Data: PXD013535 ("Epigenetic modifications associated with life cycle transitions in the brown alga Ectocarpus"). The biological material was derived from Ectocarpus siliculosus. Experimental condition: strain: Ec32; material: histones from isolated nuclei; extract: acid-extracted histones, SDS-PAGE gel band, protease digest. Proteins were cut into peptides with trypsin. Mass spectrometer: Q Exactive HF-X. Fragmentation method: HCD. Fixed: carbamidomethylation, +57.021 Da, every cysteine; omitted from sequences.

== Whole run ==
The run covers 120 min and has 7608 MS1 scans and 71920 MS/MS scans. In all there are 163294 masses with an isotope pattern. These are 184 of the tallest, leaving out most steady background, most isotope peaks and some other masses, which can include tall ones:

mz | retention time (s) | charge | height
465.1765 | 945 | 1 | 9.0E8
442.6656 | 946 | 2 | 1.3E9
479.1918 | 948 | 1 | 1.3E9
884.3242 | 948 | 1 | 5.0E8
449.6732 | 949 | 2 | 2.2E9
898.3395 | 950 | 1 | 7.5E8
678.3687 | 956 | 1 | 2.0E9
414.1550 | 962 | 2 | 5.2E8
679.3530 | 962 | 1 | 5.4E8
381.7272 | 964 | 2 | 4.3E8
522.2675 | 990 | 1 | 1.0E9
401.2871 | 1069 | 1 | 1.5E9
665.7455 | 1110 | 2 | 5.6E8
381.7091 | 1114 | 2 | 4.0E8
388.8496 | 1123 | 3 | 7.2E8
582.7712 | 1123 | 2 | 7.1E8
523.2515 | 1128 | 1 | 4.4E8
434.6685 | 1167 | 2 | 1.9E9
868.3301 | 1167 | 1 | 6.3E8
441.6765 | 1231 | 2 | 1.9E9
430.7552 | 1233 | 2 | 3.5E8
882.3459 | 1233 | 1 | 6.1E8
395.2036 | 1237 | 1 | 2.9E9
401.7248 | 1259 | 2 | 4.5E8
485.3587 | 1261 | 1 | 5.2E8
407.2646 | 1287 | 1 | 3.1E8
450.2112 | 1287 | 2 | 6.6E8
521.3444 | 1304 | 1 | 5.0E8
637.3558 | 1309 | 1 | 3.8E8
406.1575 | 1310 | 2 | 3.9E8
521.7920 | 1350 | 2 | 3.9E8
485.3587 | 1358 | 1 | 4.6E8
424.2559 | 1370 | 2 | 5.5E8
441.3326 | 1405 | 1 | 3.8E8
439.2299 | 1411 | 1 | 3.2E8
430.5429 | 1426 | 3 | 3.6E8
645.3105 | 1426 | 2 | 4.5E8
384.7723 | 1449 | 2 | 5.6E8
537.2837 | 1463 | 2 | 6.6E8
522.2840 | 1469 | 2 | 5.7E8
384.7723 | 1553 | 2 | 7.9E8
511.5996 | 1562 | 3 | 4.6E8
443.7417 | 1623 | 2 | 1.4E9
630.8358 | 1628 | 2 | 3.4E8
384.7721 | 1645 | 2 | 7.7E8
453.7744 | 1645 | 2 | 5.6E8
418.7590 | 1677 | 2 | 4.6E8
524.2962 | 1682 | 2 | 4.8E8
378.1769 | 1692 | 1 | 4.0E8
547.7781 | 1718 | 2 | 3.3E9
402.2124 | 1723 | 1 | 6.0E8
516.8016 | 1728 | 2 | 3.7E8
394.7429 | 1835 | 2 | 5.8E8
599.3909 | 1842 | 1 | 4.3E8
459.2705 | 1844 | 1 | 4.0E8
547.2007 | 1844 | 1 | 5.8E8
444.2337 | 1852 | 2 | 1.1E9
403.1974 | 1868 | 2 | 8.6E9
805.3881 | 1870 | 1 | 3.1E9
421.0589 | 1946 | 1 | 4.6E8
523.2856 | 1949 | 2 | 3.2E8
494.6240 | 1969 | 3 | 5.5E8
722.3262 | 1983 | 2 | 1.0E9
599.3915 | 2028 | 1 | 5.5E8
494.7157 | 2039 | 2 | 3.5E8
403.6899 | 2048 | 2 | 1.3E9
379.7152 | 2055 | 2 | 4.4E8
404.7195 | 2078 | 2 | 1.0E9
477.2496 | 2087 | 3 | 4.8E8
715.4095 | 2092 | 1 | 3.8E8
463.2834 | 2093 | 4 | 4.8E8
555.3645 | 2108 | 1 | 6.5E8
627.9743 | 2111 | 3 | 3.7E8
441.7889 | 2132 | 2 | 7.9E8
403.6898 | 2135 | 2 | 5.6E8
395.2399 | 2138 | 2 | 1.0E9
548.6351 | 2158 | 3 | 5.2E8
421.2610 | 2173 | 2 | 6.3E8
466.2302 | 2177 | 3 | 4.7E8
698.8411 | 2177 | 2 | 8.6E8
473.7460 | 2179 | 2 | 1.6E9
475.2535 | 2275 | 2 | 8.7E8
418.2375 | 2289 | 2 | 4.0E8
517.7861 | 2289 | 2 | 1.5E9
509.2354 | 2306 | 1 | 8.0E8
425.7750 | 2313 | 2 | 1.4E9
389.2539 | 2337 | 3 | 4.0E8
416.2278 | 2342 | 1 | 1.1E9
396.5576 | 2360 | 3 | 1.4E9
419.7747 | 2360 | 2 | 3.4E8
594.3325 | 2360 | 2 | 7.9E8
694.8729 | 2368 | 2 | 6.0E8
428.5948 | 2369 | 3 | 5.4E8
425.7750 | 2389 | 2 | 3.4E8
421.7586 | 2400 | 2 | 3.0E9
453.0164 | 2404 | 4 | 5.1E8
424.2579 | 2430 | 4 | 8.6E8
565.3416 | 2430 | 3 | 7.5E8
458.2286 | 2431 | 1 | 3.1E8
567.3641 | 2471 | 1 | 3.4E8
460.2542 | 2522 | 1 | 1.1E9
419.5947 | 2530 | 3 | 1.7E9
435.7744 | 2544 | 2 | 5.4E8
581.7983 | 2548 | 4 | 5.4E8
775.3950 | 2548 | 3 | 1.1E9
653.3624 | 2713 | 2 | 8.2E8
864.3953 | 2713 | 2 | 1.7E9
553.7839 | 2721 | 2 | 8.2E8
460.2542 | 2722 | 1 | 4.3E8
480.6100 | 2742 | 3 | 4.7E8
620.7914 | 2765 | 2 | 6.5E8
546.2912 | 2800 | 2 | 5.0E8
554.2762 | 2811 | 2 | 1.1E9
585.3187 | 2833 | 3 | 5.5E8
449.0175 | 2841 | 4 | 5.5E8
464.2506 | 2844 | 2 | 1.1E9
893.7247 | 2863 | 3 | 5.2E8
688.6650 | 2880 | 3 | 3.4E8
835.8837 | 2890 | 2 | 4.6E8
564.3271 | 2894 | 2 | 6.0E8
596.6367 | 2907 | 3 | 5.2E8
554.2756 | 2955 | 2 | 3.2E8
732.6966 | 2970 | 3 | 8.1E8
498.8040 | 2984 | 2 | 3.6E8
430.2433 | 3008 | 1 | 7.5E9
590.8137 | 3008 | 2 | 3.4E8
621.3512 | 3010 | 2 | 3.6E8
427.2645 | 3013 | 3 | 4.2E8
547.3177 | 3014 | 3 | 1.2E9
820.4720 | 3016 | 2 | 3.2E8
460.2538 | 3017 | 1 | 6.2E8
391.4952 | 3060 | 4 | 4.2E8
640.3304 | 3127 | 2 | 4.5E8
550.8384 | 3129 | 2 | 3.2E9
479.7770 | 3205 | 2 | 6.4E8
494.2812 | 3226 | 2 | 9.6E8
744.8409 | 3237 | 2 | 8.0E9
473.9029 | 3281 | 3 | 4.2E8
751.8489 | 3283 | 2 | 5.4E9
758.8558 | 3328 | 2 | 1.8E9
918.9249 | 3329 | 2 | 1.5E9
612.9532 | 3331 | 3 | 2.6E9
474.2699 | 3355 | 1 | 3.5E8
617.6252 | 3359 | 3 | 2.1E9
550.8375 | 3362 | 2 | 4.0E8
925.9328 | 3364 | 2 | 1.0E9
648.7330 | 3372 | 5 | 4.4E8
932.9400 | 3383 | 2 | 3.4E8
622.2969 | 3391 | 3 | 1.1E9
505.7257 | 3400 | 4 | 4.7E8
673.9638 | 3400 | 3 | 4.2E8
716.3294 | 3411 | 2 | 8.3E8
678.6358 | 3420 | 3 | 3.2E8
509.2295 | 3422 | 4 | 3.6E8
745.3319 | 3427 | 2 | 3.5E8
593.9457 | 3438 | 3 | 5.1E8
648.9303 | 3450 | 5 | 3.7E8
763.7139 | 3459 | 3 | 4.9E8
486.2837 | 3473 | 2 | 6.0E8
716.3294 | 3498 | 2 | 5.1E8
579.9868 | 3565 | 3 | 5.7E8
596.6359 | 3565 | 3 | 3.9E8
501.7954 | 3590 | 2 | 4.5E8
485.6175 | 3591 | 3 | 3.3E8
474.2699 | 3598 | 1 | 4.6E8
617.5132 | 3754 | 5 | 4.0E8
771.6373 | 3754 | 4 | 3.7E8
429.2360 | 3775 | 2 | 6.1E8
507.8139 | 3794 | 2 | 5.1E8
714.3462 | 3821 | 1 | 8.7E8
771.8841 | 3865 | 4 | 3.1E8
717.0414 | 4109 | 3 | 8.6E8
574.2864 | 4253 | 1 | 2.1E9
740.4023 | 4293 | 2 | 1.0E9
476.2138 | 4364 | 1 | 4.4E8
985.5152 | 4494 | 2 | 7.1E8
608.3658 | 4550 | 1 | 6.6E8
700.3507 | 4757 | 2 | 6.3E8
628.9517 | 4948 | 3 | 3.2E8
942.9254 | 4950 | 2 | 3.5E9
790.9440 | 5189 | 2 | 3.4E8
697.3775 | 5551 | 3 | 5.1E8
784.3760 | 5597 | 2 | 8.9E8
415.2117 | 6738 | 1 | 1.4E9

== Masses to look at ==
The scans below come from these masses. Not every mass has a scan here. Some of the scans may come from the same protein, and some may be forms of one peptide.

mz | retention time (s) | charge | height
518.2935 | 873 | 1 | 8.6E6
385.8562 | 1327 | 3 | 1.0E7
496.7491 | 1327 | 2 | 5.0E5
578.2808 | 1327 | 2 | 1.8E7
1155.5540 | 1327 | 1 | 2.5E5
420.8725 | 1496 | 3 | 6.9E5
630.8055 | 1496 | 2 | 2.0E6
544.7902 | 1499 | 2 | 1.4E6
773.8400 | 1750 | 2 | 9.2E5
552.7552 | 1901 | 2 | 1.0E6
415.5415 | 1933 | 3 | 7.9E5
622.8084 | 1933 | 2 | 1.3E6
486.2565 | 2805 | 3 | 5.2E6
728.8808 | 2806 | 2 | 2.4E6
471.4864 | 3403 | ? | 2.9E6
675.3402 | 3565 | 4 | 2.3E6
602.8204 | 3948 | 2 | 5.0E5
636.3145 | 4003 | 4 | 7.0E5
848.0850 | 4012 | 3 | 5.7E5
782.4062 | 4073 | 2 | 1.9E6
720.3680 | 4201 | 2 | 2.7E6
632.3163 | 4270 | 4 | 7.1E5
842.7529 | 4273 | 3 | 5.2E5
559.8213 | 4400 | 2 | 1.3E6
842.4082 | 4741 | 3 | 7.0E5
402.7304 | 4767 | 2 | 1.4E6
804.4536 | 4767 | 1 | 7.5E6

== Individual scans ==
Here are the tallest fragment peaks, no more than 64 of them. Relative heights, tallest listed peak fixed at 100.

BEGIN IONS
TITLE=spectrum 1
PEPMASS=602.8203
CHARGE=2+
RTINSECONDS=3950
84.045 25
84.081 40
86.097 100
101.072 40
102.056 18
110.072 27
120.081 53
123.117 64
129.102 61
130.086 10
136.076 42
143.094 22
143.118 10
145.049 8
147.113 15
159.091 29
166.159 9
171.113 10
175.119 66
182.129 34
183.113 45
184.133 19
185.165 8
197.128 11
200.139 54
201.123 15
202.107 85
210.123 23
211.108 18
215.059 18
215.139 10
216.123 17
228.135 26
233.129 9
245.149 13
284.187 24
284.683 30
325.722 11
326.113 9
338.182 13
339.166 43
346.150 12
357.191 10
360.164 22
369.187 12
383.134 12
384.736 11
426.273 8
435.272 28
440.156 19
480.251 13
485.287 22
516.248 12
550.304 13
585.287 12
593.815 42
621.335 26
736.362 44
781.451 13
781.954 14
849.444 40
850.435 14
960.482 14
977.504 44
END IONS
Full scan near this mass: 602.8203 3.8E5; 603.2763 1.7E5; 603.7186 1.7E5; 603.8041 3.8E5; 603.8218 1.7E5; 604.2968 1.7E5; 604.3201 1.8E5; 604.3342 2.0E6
Best candidate: QVQLDADFLR
Confidence: 0.99
Alternatives: none in contention
Protein: Similar to fat-free protein (Esi_0069_0043, D8LRL8)
Identified fragments: 86.097 L/I immonium; 175.119 y1; 200.139 a2; 120.081 F immonium; 736.362 y6; 977.504 y8; 339.166 b3-NH3; 593.815 prec-H2O++; 101.072 a1; 849.444 y7; 435.272 y3; 621.335 y5; 228.135 b2; 84.045 Q-NH3 immonium; 210.123 b2-H2O; 211.108 b2-NH3; 960.482 y8-NH3; 480.251 y8-H2O++; 338.182 b3-H2O

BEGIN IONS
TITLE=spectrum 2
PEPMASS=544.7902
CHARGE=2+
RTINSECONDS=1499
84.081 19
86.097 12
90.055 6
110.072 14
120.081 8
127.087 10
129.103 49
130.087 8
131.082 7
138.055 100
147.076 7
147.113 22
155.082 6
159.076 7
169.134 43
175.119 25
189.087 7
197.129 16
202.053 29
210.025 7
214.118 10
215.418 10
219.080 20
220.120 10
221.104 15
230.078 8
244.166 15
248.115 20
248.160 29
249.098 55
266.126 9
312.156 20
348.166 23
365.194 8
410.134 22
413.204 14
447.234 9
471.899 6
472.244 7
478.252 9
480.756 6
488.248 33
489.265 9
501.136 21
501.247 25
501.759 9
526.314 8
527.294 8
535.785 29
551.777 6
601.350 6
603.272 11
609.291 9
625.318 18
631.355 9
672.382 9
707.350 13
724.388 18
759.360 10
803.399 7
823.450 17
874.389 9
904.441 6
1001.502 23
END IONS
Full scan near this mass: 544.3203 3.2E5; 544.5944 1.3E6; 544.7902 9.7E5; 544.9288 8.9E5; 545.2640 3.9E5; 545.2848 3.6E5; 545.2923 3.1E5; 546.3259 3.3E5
Best candidate: QHVVFTETK
Confidence: 0.99
Alternatives: none in contention
Protein: 50S ribosomal protein L33 (Esi_0120_0053, D7FIH2)
Identified fragments: 249.098 b2-NH3; 129.103 y1-H2O; 248.160 y2; 535.785 prec-H2O++; 348.166 b3-NH3; 147.113 y1; 248.115 b2-H2O; 84.081 K-NH3 immonium; 625.318 y5; 724.388 y6; 823.450 y7; 110.072 H immonium; 447.234 b4-NH3; 266.126 b2; 478.252 y4; 130.087 y1-NH3; 120.081 F immonium; 365.194 b3; 472.244 y8-NH3++; 480.756 y8++

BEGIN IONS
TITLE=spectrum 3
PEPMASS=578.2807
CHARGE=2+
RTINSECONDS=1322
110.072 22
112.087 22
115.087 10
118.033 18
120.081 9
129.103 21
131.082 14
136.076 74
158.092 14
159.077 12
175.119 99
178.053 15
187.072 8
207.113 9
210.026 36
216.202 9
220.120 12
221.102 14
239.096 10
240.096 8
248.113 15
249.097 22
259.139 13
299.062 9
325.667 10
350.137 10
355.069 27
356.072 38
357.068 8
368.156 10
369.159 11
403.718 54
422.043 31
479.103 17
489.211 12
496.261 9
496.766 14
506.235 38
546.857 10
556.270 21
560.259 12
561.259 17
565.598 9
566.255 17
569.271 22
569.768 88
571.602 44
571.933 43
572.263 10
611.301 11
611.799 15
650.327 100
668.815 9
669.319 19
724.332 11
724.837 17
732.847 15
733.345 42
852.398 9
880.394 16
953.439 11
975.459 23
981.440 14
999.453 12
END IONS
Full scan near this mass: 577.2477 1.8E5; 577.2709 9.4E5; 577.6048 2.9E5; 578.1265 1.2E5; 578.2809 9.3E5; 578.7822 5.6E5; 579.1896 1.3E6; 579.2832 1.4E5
Best candidate: YGERPGGYTR
Confidence: 0.99
Alternatives: none in contention
Protein: Large ribosomal subunit protein bL17c (Esi_0063_0061, D7G590)
Identified fragments: 650.327 y6; 175.119 y1; 569.768 prec-NH3++; 136.076 Y immonium; 403.718 y7++; 506.235 b4; 975.459 y9-NH3; 569.271 prec-H2O++; 112.087 R-NH3 immonium; 880.394 b8; 981.440 b9; 158.092 y1-NH3; 259.139 y2-NH3; 489.211 b4-NH3; 159.077 internal GE-CO; 350.137 b3; 325.667 y6++; 852.398 a8; 496.261 y4; 187.072 internal GE

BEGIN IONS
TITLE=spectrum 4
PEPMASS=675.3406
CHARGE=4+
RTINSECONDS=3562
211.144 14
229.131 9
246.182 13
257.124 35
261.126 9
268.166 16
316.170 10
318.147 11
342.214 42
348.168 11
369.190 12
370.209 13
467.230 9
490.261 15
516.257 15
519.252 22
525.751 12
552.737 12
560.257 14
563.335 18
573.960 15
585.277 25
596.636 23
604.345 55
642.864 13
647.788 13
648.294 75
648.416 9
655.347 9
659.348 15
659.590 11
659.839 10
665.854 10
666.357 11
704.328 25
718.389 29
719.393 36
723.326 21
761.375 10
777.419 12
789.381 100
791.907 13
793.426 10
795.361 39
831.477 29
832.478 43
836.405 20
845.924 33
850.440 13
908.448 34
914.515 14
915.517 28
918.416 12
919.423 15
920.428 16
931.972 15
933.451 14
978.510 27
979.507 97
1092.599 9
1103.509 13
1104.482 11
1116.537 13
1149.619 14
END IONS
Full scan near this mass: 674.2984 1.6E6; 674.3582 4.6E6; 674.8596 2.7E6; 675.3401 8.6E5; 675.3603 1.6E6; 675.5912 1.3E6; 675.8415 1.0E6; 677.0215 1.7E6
Best candidate: RQAM(ox)GYIYDKQLVHALFESGAER
Confidence: 0.90
Alternatives: none in contention
Protein: Large ribosomal subunit protein bL17c (Esi_0063_0061, D7G590)
Identified fragments: 979.507 y17-H2O++; 648.294 y6; 795.361 y7; 908.448 y8; 519.252 y5; 723.326 b6; 836.405 b7; 931.972 y16++; 573.960 b14+++; 659.348 y17+++; 560.257 b5; 791.907 b13++; 1116.537 y10; 850.440 y15++

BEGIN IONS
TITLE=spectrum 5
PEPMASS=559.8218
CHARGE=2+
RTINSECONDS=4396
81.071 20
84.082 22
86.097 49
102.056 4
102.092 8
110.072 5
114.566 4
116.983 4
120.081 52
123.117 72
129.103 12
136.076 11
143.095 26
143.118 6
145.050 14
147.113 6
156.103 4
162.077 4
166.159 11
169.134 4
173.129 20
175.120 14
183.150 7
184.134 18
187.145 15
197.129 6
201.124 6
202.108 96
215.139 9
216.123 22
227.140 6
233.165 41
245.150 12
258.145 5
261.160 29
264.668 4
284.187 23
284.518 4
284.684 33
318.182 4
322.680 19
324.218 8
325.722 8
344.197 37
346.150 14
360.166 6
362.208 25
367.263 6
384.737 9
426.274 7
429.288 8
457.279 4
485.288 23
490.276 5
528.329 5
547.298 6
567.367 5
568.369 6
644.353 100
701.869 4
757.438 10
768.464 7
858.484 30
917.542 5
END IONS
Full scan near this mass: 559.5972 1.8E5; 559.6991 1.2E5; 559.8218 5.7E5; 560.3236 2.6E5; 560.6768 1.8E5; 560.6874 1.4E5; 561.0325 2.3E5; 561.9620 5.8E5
Best candidate: FLTLPGPAFR
Confidence: 0.99
Alternatives: none in contention
Protein: Similar to fat-free protein (Esi_0069_0043, D8LRL8)
Identified fragments: 644.353 y6; 120.081 F immonium; 86.097 L/I immonium; 233.165 a2; 344.197 b3-H2O; 858.484 y8; 261.160 b2; 362.208 b3; 322.680 y6++; 175.120 y1; 757.438 y7; 547.298 y5; 490.276 y4; 457.279 b4-H2O

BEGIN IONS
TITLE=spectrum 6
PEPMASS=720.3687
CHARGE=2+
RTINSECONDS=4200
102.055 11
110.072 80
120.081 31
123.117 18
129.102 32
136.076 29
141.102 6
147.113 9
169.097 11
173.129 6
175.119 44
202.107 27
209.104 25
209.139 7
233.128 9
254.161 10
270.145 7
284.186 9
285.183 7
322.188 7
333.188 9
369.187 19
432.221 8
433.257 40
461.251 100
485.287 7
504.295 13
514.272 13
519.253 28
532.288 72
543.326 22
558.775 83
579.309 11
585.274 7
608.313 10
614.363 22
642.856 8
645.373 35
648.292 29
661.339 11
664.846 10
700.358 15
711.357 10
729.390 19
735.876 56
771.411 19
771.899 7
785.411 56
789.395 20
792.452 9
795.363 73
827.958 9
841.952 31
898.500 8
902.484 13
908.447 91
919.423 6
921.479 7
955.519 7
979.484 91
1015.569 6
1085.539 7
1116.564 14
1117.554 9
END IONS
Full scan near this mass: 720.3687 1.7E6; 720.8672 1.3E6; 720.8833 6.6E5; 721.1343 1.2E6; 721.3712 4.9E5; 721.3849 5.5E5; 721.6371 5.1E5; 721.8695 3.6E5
Compared with scan 4, this peptide measures about 1258.61 Da lighter. Recurring here: scan 4's y5, y6, y7 and y8.
Best candidate: (pyro)-QLVHALFESGAER
Confidence: 0.99
Alternatives: none in contention
Protein: Large ribosomal subunit protein bL17c (Esi_0063_0061, D7G590)
Identified fragments: 461.251 b4; 979.484 y9; 908.447 y8; 558.775 y10++; 110.072 H immonium; 795.363 y7; 532.288 b5; 175.119 y1; 433.257 a4; 645.373 b6; 120.081 F immonium; 648.292 y6; 519.253 y5; 209.104 internal HA; 514.272 b5-H2O; 504.295 a5; 102.055 E immonium; 711.357 prec-H2O++; 664.846 y12++; 608.313 y11++; 432.221 y4; 921.479 b8; 322.188 internal HAL
Probably mixed in: RPDGSLIRFDGNAAVLLNNQDAPIGTR [z=4] - 254.161 b2; 333.188 y3; 369.187 b3; 543.326 y5; 614.363 y6; 729.390 y7; 1085.539 y10

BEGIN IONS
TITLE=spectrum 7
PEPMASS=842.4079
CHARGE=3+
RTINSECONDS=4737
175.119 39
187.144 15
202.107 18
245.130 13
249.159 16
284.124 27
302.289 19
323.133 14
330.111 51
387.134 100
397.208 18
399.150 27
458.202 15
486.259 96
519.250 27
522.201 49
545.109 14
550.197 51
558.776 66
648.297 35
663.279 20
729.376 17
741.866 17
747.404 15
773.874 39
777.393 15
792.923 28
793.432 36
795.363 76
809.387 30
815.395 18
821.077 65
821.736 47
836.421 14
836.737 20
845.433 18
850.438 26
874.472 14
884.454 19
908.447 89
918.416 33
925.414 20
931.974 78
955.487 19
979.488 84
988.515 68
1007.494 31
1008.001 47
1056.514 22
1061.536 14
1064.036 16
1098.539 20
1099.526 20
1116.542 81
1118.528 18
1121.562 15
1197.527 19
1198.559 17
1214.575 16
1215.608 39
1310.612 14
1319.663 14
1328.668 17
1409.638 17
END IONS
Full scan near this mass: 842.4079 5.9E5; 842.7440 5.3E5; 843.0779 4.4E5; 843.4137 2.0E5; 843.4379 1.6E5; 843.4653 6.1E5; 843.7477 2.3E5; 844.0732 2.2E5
Against scan 4, this peptide measures about 173.13 Da lighter. The peaks in common include scan 4's y5, y6, y7, y8, y10, y15++ and y16++. Shifted by that mass: scan 4's b5 to 387.134 (b4 here), b6 to 550.197 (b5 here), b7 to 663.279 (b6 here).
Best candidate: (pyro)-QAM(ox)GYIYDKQLVHALFESGAER
Confidence: 0.99
Alternatives: none in contention
Protein: Large ribosomal subunit protein bL17c (Esi_0063_0061, D7G590)
Identified fragments: 387.134 b4; 908.447 y8; 979.488 y9; 1116.542 y10; 931.974 y16++; 795.363 y7; 988.515 y17++; 558.776 y10++; 821.077 prec-CH4SO+++; 330.111 b3; 550.197 b5; 522.201 a5; 773.874 b13++; 1215.608 y11; 175.119 y1; 793.432 y14++ 13C; 648.297 y6; 809.387 b14++; 792.923 y14++; 519.250 y5; 850.438 y15++; 836.737 prec-NH3+++; 663.279 b6; 1099.526 y10-NH3; 1197.527 b10; 1061.536 y18-NH3++; 1310.612 b11; 323.133 b4-CH4SO

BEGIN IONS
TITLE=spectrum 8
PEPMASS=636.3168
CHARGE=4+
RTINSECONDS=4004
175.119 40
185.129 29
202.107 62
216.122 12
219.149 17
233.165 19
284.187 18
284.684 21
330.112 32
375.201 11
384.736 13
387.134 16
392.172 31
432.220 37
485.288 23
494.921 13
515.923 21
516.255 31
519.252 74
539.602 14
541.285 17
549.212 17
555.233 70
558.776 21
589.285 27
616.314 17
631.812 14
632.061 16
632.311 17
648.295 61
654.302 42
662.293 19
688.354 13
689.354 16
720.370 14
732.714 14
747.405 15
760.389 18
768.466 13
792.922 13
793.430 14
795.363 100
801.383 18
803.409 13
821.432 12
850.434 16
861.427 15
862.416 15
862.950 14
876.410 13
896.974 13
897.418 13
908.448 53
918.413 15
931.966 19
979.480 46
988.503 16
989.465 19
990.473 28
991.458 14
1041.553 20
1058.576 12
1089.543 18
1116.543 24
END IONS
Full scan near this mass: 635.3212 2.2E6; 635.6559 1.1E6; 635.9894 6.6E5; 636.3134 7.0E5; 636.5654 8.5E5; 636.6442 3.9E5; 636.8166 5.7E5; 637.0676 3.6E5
Compared with scan 7, this peptide measures about 17.04 Da heavier. Recurring here: scan 7's y8, y9, y10, y10++, y14++, y15++, y16++ and y17++.
Best candidate: QAM(ox)GYIYDKQLVHALFESGAER
Confidence: 0.99
Alternatives: none in contention
Protein: Large ribosomal subunit protein bL17c (Esi_0063_0061, D7G590)
Identified fragments: 795.363 y7; 519.252 y5; 648.295 y6; 908.448 y8; 979.480 y9; 175.119 y1; 432.220 y4; 330.112 b3-NH3; 185.129 internal AL; 1116.543 y10; 558.776 y10++; 931.966 y16++; 662.293 b6-H2O; 1089.543 y19-H2O++; 549.212 b5-H2O; 632.311 b16+++; 387.134 b4-NH3; 632.061 prec-NH3++++; 850.434 y15++; 988.503 y17++; 720.370 y13-NH3++; 793.430 y14++ 13C; 631.812 prec-H2O++++; 732.714 y19+++; 792.922 y14++; 375.201 y3

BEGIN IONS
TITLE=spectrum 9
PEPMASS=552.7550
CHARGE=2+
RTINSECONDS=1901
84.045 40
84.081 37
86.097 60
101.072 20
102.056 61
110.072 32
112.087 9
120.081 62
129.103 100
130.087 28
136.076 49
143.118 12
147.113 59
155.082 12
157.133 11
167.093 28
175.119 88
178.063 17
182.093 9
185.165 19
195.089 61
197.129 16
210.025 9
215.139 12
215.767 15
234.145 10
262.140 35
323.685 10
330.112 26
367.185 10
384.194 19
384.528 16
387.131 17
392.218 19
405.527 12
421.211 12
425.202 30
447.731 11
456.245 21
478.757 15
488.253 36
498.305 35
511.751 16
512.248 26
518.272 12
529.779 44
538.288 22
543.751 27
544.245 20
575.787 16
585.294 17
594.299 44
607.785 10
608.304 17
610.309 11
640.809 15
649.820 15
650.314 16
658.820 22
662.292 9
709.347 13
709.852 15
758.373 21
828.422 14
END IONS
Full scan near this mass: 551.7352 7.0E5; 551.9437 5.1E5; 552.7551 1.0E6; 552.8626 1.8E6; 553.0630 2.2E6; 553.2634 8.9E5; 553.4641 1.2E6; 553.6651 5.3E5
Best candidate: QAM(ox)GYIYDK
Confidence: 0.99
Alternatives: none in contention
Protein: Large ribosomal subunit protein bL17c (Esi_0063_0061, D7G590)
Identified fragments: 129.103 y1-H2O; 86.097 L/I immonium; 147.113 y1; 136.076 Y immonium; 84.045 Q-NH3 immonium; 84.081 K-NH3 immonium; 262.140 y2; 425.202 y3; 130.087 y1-NH3; 543.751 prec-H2O++; 330.112 b3-NH3; 538.288 y4; 758.373 y6; 101.072 a1; 544.245 prec-NH3++; 387.131 b4-NH3; 182.093 b2-H2O; 662.292 b6-H2O

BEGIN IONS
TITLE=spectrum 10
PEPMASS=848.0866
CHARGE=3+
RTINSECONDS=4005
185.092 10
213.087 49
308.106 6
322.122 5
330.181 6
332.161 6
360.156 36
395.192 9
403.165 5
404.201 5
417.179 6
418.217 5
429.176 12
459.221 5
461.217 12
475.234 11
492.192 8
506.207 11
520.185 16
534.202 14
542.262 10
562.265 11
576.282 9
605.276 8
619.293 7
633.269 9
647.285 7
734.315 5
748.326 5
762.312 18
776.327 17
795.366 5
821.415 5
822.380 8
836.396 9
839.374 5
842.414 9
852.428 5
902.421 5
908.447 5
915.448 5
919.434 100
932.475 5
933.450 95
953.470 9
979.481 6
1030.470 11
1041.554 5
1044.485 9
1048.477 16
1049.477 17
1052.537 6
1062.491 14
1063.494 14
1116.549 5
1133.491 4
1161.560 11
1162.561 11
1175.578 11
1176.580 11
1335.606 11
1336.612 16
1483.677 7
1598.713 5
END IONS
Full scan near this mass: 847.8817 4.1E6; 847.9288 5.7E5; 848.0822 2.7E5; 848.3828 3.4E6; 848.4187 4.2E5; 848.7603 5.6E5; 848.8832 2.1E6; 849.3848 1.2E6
Same neutral mass as scan 8, at another charge and at about the same time. Recurring here: scan 8's y7, y8, y9 and y10.
Best candidate: QAM(ox)GYIYDKQLVHALFESGAER
Confidence: 0.60
Alternatives: none of these 0.40
Protein: Large ribosomal subunit protein bL17c (Esi_0063_0061, D7G590), if the peptide is right
Identified fragments: 1175.578 b21-H2O++; 842.414 prec-NH3+++; 979.481 y9; 1116.549 y10; 795.366 y7; 908.447 y8

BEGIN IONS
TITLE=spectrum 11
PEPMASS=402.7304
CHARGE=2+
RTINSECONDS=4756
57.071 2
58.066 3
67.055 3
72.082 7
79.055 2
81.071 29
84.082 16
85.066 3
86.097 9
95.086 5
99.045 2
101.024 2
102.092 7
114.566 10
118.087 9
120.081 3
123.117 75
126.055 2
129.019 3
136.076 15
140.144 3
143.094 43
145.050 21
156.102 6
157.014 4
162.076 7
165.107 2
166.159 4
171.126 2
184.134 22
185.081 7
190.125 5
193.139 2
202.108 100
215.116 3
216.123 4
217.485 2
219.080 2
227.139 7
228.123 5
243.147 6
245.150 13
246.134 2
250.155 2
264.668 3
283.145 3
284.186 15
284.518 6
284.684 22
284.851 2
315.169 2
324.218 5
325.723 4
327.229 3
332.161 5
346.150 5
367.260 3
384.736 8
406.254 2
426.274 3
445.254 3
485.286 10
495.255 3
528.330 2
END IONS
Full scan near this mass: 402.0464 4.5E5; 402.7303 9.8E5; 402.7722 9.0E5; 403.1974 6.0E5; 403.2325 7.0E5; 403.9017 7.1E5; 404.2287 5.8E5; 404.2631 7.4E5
Best candidate: M(ox)AIIELV
Confidence: 0.90
Alternatives: none in contention
Protein: Large ribosomal subunit protein bL17c (Esi_0063_0061, D7G590)
Identified fragments: 86.097 L/I immonium; 118.087 y1; 72.082 V immonium; 332.161 b3; 445.254 b4; 219.080 b2

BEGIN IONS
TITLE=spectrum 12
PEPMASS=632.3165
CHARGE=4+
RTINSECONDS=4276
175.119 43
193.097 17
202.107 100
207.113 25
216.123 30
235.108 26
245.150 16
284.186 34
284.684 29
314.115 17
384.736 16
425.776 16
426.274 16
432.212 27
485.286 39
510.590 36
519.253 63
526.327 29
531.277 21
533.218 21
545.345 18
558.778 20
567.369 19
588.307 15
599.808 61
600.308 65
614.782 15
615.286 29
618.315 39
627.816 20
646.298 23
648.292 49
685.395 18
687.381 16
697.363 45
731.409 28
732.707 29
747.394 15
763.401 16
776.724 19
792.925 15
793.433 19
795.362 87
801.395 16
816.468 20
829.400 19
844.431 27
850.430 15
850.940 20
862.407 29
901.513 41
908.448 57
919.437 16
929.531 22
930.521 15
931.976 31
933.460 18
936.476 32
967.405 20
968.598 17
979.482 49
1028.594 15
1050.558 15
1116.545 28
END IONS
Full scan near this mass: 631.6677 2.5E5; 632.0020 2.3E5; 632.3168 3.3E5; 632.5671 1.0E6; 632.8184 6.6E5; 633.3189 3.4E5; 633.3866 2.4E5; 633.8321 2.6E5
Relative to scan 8, this peptide measures about 16.00 Da lighter. The peaks in common include scan 8's y8, y9, y10, y10++, y14++, y15++, y16++ and y19+++.
Best candidate: QAMGYIYDKQLVHALFESGAER
Confidence: 0.99
Alternatives: none in contention
Protein: Large ribosomal subunit protein bL17c (Esi_0063_0061, D7G590)
Identified fragments: 795.362 y7; 519.253 y5; 908.448 y8; 648.292 y6; 979.482 y9; 175.119 y1; 931.976 y16++; 732.707 y19+++; 1116.545 y10; 432.212 y4; 646.298 b6-H2O; 533.218 b5-H2O; 558.778 y10++; 627.816 prec-H2O++++; 793.433 y14++ 13C; 314.115 b3-NH3; 801.395 b14-NH3++; 850.430 y15++; 792.925 y14++

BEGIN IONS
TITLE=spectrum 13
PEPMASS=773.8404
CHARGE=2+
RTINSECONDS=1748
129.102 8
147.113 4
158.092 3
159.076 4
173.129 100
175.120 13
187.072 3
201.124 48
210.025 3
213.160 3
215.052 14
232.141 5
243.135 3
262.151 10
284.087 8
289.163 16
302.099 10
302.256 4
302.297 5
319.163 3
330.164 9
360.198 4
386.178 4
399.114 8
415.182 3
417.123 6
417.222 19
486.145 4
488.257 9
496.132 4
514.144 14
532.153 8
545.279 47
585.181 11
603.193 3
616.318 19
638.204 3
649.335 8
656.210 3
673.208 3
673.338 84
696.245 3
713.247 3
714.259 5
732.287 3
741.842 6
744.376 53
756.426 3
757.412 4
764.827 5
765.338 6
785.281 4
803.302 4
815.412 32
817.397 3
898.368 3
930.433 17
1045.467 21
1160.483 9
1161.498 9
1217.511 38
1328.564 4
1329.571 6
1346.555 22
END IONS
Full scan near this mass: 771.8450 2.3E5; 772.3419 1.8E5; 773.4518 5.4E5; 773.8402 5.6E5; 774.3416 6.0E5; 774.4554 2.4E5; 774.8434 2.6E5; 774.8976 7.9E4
Best candidate: SIEGDDDAAGAGAGAGGR
Confidence: 0.99
Alternatives: none in contention
Protein: Similar to fat-free protein (Esi_0069_0043, D8LRL8)
Identified fragments: 173.129 a2; 673.338 y9; 744.376 y10; 201.124 b2; 545.279 y7; 1217.511 y15; 815.412 y11; 1346.555 y16; 1045.467 y13; 417.222 y5; 616.318 y8; 930.433 y12; 289.163 y3; 175.120 y1; 302.099 internal EGD; 488.257 y6; 330.164 b3; 1160.483 y14; 284.087 internal EGD-H2O; 417.123 internal EGDD; 765.338 prec-NH3++; 1329.571 y16-H2O 13C; 232.141 y2; 714.259 b7-H2O; 764.827 prec-H2O++; 1328.564 y16-H2O; 803.302 b8; 159.076 internal EG-CO; 360.198 y4; 415.182 internal IEGD; 158.092 y1-NH3; 187.072 internal EG; 243.135 internal IE

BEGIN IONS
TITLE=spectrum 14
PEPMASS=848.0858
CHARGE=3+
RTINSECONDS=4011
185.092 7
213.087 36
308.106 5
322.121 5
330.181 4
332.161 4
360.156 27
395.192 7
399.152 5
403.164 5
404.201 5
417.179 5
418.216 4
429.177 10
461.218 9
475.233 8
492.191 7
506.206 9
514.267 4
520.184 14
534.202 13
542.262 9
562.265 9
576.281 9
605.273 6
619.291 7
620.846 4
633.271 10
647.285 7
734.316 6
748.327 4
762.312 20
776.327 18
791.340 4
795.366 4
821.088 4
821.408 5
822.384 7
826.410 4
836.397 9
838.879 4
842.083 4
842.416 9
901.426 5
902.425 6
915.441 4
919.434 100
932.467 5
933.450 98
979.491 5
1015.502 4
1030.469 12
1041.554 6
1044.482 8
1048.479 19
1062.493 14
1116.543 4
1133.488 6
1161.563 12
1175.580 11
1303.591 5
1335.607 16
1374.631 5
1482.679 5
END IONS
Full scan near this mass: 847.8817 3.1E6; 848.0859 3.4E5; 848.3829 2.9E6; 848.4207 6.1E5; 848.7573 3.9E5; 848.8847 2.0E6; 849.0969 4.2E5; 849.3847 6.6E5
The same neutral mass as scan 8, at another charge and at about the same time. The peaks in common include scan 8's y7, y9 and y10.
Best candidate: QAM(ox)GYIYDKQLVHALFESGAER
Confidence: 0.60
Alternatives: none of these 0.40
Protein: Large ribosomal subunit protein bL17c (Esi_0063_0061, D7G590), if the peptide is right
Identified fragments: 1175.580 b21-H2O++; 842.416 prec-NH3+++; 979.491 y9; 1116.543 y10; 842.083 prec-H2O+++; 795.366 y7

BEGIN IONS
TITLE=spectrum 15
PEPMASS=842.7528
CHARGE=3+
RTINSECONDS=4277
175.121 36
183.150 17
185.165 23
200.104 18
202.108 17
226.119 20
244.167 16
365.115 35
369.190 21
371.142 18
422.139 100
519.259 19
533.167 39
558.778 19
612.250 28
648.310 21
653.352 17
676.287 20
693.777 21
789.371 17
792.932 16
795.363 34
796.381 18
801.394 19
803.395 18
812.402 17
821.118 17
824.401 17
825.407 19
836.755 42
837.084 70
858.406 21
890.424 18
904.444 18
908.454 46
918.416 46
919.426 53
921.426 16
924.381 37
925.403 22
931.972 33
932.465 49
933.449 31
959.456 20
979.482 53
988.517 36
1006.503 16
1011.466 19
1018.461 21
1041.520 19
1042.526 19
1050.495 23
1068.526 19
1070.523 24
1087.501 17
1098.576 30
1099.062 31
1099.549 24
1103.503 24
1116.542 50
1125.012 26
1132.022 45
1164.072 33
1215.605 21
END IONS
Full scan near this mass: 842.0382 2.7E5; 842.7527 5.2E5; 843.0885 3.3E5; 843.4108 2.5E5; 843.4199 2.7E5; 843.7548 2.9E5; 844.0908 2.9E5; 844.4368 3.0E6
Same neutral mass as scan 12, in a different charge state and at about the same time. The peaks in common include scan 12's y5, y7, y8, y9, y10, y10++, y14++ and y16++.
Best candidate: QAMGYIYDKQLVHALFESGAER
Confidence: 0.99
Alternatives: none in contention
Protein: Large ribosomal subunit protein bL17c (Esi_0063_0061, D7G590)
Identified fragments: 837.084 prec-NH3+++; 979.482 y9; 1116.542 y10; 932.465 y16++ 13C; 908.454 y8; 836.755 prec-H2O+++; 924.381 b8-H2O; 988.517 y17++; 175.121 y1; 795.363 y7; 1164.072 y20++; 931.972 y16++; 1098.576 y19++; 1215.605 y11; 519.259 y5; 558.778 y10++; 801.394 b14-NH3++; 200.104 b2; 371.142 b4-NH3; 890.424 y8-H2O; 792.932 y14++

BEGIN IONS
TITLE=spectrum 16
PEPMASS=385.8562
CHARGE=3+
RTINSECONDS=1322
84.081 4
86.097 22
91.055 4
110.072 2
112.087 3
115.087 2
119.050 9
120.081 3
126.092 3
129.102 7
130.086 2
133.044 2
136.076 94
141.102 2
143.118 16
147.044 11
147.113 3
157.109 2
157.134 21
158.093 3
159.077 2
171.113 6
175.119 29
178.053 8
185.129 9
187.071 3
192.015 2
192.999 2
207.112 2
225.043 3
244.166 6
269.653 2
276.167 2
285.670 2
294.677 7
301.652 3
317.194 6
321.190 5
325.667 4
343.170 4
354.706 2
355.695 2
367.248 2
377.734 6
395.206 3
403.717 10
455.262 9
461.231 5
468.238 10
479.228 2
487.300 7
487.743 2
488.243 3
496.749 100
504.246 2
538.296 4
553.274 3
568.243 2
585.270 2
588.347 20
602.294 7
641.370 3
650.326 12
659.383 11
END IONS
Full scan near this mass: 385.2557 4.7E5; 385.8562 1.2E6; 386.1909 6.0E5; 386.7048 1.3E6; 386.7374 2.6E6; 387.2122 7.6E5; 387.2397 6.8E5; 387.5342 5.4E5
Same neutral mass as scan 3, at another charge and at about the same time. Shared peaks include that scan's y1, y6, y6++ and y7++.
Best candidate: YGERPGGYTR
Confidence: 0.99
Alternatives: none in contention
Protein: Large ribosomal subunit protein bL17c (Esi_0063_0061, D7G590)
Identified fragments: 496.749 y9++; 136.076 Y immonium; 175.119 y1; 650.326 y6; 468.238 y8++; 403.717 y7++; 325.667 y6++; 158.093 y1-NH3; 112.087 R-NH3 immonium; 488.243 y9-H2O++ 13C; 395.206 y7-NH3++; 553.274 y5; 187.071 internal GE; 487.743 y9-H2O++; 159.077 internal GE-CO; 479.228 y4-NH3; 157.109 y1-H2O; 276.167 y2

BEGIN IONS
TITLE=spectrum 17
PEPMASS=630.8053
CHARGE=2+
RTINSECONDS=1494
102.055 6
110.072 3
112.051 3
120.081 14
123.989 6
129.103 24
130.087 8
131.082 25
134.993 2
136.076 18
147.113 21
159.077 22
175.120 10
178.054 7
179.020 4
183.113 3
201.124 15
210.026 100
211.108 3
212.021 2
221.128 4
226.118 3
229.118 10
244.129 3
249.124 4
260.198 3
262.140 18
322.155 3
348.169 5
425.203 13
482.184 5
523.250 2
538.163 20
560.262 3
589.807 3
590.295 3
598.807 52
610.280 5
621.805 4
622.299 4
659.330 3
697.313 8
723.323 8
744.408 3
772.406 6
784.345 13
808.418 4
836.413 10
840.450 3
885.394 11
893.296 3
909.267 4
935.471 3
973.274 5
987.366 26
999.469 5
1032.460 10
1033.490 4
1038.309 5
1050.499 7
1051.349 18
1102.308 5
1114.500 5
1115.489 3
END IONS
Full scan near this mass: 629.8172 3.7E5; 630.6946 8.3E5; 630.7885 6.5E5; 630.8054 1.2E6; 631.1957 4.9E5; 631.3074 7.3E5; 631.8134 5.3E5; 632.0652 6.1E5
Compared with scan 9, this peptide measures about 156.10 Da heavier. Recurring here: scan 9's y1, y2 and y3.
Best candidate: RQAM(ox)GYIYDK
Confidence: 0.99
Alternatives: none in contention
Protein: Large ribosomal subunit protein bL17c (Esi_0063_0061, D7G590)
Identified fragments: 598.807 prec-CH4SO++; 129.103 y1-H2O; 147.113 y1; 136.076 Y immonium; 262.140 y2; 425.203 y3; 836.413 b7; 130.087 y1-NH3; 723.323 b6; 1050.499 b9-CH4SO; 772.406 b7-CH4SO; 999.469 b8; 1114.500 b9; 808.418 a7; 622.299 prec-NH3++; 621.805 prec-H2O++; 935.471 b8-CH4SO; 659.330 b6-CH4SO; 244.129 y2-H2O; 560.262 b5

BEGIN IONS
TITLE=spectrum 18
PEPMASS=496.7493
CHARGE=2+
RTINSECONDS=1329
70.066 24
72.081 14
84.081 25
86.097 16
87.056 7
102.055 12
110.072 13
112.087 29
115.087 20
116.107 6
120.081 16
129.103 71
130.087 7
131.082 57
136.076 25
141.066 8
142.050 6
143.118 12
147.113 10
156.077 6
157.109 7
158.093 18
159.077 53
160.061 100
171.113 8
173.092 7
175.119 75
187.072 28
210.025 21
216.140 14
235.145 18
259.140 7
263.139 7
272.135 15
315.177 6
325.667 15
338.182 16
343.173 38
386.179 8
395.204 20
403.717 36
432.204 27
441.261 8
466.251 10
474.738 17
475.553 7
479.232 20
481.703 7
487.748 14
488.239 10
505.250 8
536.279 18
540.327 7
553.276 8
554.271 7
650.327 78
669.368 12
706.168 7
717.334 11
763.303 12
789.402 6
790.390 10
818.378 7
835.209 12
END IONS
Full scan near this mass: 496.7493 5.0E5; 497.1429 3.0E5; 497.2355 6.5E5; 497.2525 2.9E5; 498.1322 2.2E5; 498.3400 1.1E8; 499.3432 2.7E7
Compared with scan 16, this peptide measures about 163.06 Da lighter. The two peak together, so the shorter may have broken off the longer in the ion source. Shared peaks include scan 16's y1, y5, y6, y6++ and y7++.
Best candidate: GERPGGYTR
Confidence: 0.99
Alternatives: none in contention
Protein: Large ribosomal subunit protein bL17c (Esi_0063_0061, D7G590)
Identified fragments: 650.327 y6; 175.119 y1; 159.077 a2; 343.173 b3; 403.717 y7++; 112.087 R-NH3 immonium; 187.072 b2; 136.076 Y immonium; 70.066 P immonium; 395.204 y7-NH3++; 158.093 y1-NH3; 325.667 y6++; 487.748 prec-H2O++; 102.055 E immonium; 717.334 b7; 488.239 prec-NH3++; 790.390 a8; 553.276 y5; 259.140 y2-NH3; 818.378 b8; 157.109 y1-H2O; 554.271 b6; 315.177 a3; 789.402 y7-NH3

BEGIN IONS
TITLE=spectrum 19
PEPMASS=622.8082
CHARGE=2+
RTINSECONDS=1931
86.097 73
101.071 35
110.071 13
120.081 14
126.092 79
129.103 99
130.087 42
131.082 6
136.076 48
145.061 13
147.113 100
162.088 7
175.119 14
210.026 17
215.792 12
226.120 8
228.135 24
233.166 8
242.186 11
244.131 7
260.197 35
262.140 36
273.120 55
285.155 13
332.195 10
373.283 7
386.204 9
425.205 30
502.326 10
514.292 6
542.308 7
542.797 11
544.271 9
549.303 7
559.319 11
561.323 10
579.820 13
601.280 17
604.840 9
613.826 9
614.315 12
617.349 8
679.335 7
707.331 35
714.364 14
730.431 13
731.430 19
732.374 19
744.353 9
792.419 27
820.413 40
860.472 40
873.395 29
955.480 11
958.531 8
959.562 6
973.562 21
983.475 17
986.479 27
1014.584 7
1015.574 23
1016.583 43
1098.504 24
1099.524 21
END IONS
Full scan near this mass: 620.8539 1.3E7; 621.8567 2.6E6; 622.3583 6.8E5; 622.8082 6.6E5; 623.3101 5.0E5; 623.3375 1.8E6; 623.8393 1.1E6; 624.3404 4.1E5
Relative to scan 17, this peptide measures about 15.99 Da lighter. The peaks in common include that scan's y1, y2 and y3. Shifted by that mass: that scan's b5 to 544.271, b6 to 707.331, b7 to 820.413, b8 to 983.475, b9 to 1098.504.
Best candidate: RQAMGYIYDK
Confidence: 0.99
Alternatives: none in contention
Protein: Large ribosomal subunit protein bL17c (Esi_0063_0061, D7G590)
Identified fragments: 147.113 y1; 129.103 y1-H2O; 86.097 L/I immonium; 136.076 Y immonium; 130.087 y1-NH3; 820.413 b7; 262.140 y2; 707.331 b6; 101.071 Q immonium; 425.205 y3; 792.419 a7; 1098.504 b9; 983.475 b8; 955.480 a8; 544.271 b5; 244.131 y2-H2O; 679.335 a6
Probably mixed in: SGQIKDDEILK [z=2] - 145.061 b2; 260.197 y2; 273.120 b3; 373.283 y3; 386.204 b4; 502.326 y4; 617.349 y5; 732.374 y6; 744.353 b7; 860.472 y7; 873.395 b8; 973.562 y8; 986.479 b9

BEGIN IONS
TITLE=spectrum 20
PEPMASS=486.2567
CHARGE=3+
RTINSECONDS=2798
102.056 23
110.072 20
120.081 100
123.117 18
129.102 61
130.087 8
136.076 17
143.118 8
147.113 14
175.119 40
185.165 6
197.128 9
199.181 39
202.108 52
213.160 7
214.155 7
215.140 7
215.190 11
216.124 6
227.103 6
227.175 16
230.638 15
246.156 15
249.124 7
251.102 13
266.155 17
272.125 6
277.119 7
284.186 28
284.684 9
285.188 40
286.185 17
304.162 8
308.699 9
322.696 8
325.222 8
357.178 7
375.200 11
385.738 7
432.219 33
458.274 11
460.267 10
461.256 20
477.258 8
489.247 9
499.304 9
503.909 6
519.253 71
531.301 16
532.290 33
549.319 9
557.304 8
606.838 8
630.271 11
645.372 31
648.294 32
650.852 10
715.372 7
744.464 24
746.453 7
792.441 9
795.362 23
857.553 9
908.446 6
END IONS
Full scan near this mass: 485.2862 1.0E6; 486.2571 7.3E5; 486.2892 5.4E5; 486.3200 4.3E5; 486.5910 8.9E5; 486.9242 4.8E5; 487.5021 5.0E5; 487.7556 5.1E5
Compared with scan 6, this peptide measures about 17.03 Da heavier. Recurring here: that scan's y1, y4, y5, y6, y7 and y8. Moved by the same mass: scan 6's b5 to 549.319.
Best candidate: QLVHALFESGAER
Confidence: 0.99
Alternatives: none in contention
Protein: Large ribosomal subunit protein bL17c (Esi_0063_0061, D7G590)
Identified fragments: 120.081 F immonium; 519.253 y5; 175.119 y1; 432.219 y4; 532.290 b5-NH3; 648.294 y6; 645.372 b6-NH3; 795.362 y7; 102.056 E immonium; 110.072 H immonium; 461.256 b4-NH3; 266.155 b5-H2O++; 531.301 b5-H2O; 230.638 b4-H2O++; 375.200 y3; 460.267 b4-H2O; 792.441 b7-NH3; 549.319 b5; 322.696 b6-H2O++; 304.162 y2; 214.155 a2; 213.160 internal LV; 277.119 internal FE; 249.124 internal FE-CO; 908.446 y8; 185.165 internal LV-CO

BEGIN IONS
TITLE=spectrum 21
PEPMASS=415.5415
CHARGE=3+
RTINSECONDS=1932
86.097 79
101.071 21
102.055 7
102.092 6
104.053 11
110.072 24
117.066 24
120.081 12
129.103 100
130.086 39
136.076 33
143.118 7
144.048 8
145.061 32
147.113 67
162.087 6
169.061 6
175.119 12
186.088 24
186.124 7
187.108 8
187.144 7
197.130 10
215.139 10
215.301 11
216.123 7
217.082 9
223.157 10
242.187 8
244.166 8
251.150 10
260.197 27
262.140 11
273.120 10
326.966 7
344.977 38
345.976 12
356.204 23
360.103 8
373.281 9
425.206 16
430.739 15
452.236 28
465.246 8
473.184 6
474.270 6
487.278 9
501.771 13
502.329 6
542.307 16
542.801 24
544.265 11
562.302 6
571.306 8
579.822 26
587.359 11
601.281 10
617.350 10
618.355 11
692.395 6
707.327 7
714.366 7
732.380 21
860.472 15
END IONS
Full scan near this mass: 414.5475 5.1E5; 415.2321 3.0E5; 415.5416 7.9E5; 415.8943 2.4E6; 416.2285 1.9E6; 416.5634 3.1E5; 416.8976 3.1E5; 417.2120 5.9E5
The same neutral mass as scan 19, in a different charge state and at about the same time. Shared peaks include scan 19's b5, b6, y1, y2 and y3.
Best candidate: RQAMGYIYDK
Confidence: 0.99
Alternatives: none in contention
Protein: Large ribosomal subunit protein bL17c (Esi_0063_0061, D7G590)
Identified fragments: 129.103 y1-H2O; 86.097 L/I immonium; 147.113 y1; 130.086 y1-NH3; 136.076 Y immonium; 356.204 b3; 101.071 Q immonium; 425.206 y3; 104.053 M immonium; 544.265 b5; 262.140 y2; 707.327 b6
Probably mixed in: SGQIKDDEILK [z=3] - 145.061 b2; 260.197 y2; 273.120 b3; 373.281 y3; 617.350 y5; 732.380 y6; 860.472 y7

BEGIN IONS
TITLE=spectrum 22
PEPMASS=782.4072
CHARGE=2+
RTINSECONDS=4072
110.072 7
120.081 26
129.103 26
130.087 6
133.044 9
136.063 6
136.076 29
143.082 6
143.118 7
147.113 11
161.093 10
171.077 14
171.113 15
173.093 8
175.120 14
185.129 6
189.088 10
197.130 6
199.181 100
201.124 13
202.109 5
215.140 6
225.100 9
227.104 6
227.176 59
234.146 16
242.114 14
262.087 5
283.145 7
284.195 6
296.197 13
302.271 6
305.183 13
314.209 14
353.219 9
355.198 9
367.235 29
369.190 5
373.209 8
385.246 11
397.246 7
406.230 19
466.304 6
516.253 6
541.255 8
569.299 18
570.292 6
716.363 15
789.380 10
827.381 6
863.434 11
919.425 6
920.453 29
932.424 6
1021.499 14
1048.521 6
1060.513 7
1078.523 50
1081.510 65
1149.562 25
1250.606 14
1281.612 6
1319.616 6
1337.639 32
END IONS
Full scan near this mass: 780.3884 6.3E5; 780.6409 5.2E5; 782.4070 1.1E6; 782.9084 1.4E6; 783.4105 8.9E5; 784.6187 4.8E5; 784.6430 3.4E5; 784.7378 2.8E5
Best candidate: LLSTAGTGFFYTASK
Confidence: 0.99
Alternatives: none in contention
Protein: 50S ribosomal protein L33 (Esi_0120_0053, D7FIH2)
Identified fragments: 199.181 a2; 227.176 b2; 1078.523 y10; 1337.639 y13; 136.076 Y immonium; 920.453 y8; 129.103 y1-H2O; 120.081 F immonium; 1149.562 y11; 406.230 y4; 569.299 y5; 234.146 y2; 716.363 y6; 1021.499 y9; 171.077 internal ST-H2O; 1250.606 y12; 314.209 b3; 201.124 internal LS; 296.197 b3-H2O; 305.183 y3; 863.434 y7; 147.113 y1; 189.088 internal ST; 161.093 internal ST-CO; 173.093 internal TA; 373.209 internal LSTA; 397.246 b4-H2O; 1060.513 y10-H2O; 130.087 y1-NH3

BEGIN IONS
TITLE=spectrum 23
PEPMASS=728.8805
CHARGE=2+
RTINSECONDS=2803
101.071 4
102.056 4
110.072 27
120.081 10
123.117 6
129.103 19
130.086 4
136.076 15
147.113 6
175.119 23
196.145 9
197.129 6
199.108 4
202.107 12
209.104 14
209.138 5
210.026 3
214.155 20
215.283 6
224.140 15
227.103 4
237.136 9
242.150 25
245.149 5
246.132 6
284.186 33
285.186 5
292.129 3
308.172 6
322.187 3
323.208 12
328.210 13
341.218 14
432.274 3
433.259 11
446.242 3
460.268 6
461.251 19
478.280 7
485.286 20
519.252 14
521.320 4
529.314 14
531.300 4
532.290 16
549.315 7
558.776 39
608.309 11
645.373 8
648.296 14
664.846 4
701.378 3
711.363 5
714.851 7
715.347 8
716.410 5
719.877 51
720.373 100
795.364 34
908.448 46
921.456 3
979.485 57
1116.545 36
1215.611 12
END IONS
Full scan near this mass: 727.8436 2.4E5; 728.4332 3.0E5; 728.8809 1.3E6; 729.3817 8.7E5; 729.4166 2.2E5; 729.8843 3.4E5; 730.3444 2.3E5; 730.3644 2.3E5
The same neutral mass as scan 20, at another charge and at about the same time. The peaks in common include scan 20's b5, y1, y5, y6, y7 and y8.
Best candidate: QLVHALFESGAER
Confidence: 0.99
Alternatives: none in contention
Protein: Large ribosomal subunit protein bL17c (Esi_0063_0061, D7G590)
Identified fragments: 720.373 prec-NH3++; 979.485 y9; 719.877 prec-H2O++; 908.448 y8; 558.776 y10++; 1116.545 y10; 795.364 y7; 110.072 H immonium; 242.150 b2; 175.119 y1; 214.155 a2; 461.251 b4-NH3; 532.290 b5-NH3; 224.140 b2-H2O; 648.296 y6; 209.104 internal HA; 519.252 y5; 341.218 b3; 1215.611 y11; 323.208 b3-H2O; 608.309 y11++; 120.081 F immonium; 237.136 internal VH; 645.373 b6-NH3; 549.315 b5; 478.280 b4; 308.172 internal VHA; 460.268 b4-H2O; 209.138 internal VH-CO; 664.846 y12++; 531.300 b5-H2O; 102.056 E immonium; 521.320 a5; 101.071 a1; 322.187 internal HAL

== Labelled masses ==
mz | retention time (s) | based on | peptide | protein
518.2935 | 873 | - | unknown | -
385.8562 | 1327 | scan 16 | YGERPGGYTR | Large ribosomal subunit protein bL17c (D7G590)
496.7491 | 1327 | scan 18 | GERPGGYTR | Large ribosomal subunit protein bL17c (D7G590)
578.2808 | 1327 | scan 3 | YGERPGGYTR | Large ribosomal subunit protein bL17c (D7G590)
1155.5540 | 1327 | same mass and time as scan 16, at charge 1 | YGERPGGYTR | Large ribosomal subunit protein bL17c (D7G590)
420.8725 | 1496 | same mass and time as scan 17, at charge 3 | RQAM(ox)GYIYDK | Large ribosomal subunit protein bL17c (D7G590)
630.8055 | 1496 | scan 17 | RQAM(ox)GYIYDK | Large ribosomal subunit protein bL17c (D7G590)
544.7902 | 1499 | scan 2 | QHVVFTETK | 50S ribosomal protein L33 (D7FIH2)
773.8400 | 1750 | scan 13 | SIEGDDDAAGAGAGAGGR | Similar to fat-free protein (D8LRL8)
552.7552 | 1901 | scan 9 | QAM(ox)GYIYDK | Large ribosomal subunit protein bL17c (D7G590)
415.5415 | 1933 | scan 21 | RQAMGYIYDK | Large ribosomal subunit protein bL17c (D7G590)
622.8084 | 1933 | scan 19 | RQAMGYIYDK | Large ribosomal subunit protein bL17c (D7G590)
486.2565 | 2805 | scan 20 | QLVHALFESGAER | Large ribosomal subunit protein bL17c (D7G590)
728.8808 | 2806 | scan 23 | QLVHALFESGAER | Large ribosomal subunit protein bL17c (D7G590)
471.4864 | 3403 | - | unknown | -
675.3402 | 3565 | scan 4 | RQAM(ox)GYIYDKQLVHALFESGAER | Large ribosomal subunit protein bL17c (D7G590)
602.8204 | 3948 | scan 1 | QVQLDADFLR | Similar to fat-free protein (D8LRL8)
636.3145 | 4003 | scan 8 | QAM(ox)GYIYDKQLVHALFESGAER | Large ribosomal subunit protein bL17c (D7G590)
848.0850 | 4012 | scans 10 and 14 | QAM(ox)GYIYDKQLVHALFESGAER (uncertain) | Large ribosomal subunit protein bL17c (D7G590), if the peptide is right
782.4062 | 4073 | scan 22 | LLSTAGTGFFYTASK | 50S ribosomal protein L33 (D7FIH2)
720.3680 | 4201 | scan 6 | (pyro)-QLVHALFESGAER | Large ribosomal subunit protein bL17c (D7G590)
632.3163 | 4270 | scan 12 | QAMGYIYDKQLVHALFESGAER | Large ribosomal subunit protein bL17c (D7G590)
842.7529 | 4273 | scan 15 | QAMGYIYDKQLVHALFESGAER | Large ribosomal subunit protein bL17c (D7G590)
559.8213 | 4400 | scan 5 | FLTLPGPAFR | Similar to fat-free protein (D8LRL8)
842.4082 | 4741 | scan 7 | (pyro)-QAM(ox)GYIYDKQLVHALFESGAER | Large ribosomal subunit protein bL17c (D7G590)
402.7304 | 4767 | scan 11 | M(ox)AIIELV | Large ribosomal subunit protein bL17c (D7G590)
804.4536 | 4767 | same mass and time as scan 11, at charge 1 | M(ox)AIIELV | Large ribosomal subunit protein bL17c (D7G590)

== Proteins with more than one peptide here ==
- Scans 1, 5 and 13: 3 peptides of Similar to fat-free protein (Esi_0069_0043, D8LRL8). These scans cover residues 758-775 and 959-978 of its 1032 residues.
- Scans 2 and 22: 2 peptides of 50S ribosomal protein L33 (Esi_0120_0053, D7FIH2). These scans cover residues 13-27 and 47-55 of its 57 residues.
- Scans 3, 4, 6, 7, 8, 9, 11, 12, 15, 16, 17, 18, 19, 20, 21 and 23: 8 peptides of Large ribosomal subunit protein bL17c (Esi_0063_0061, D7G590). These scans cover residues 129-161 and 175-181 of its 181 residues. Scans 10 and 14 may belong here too.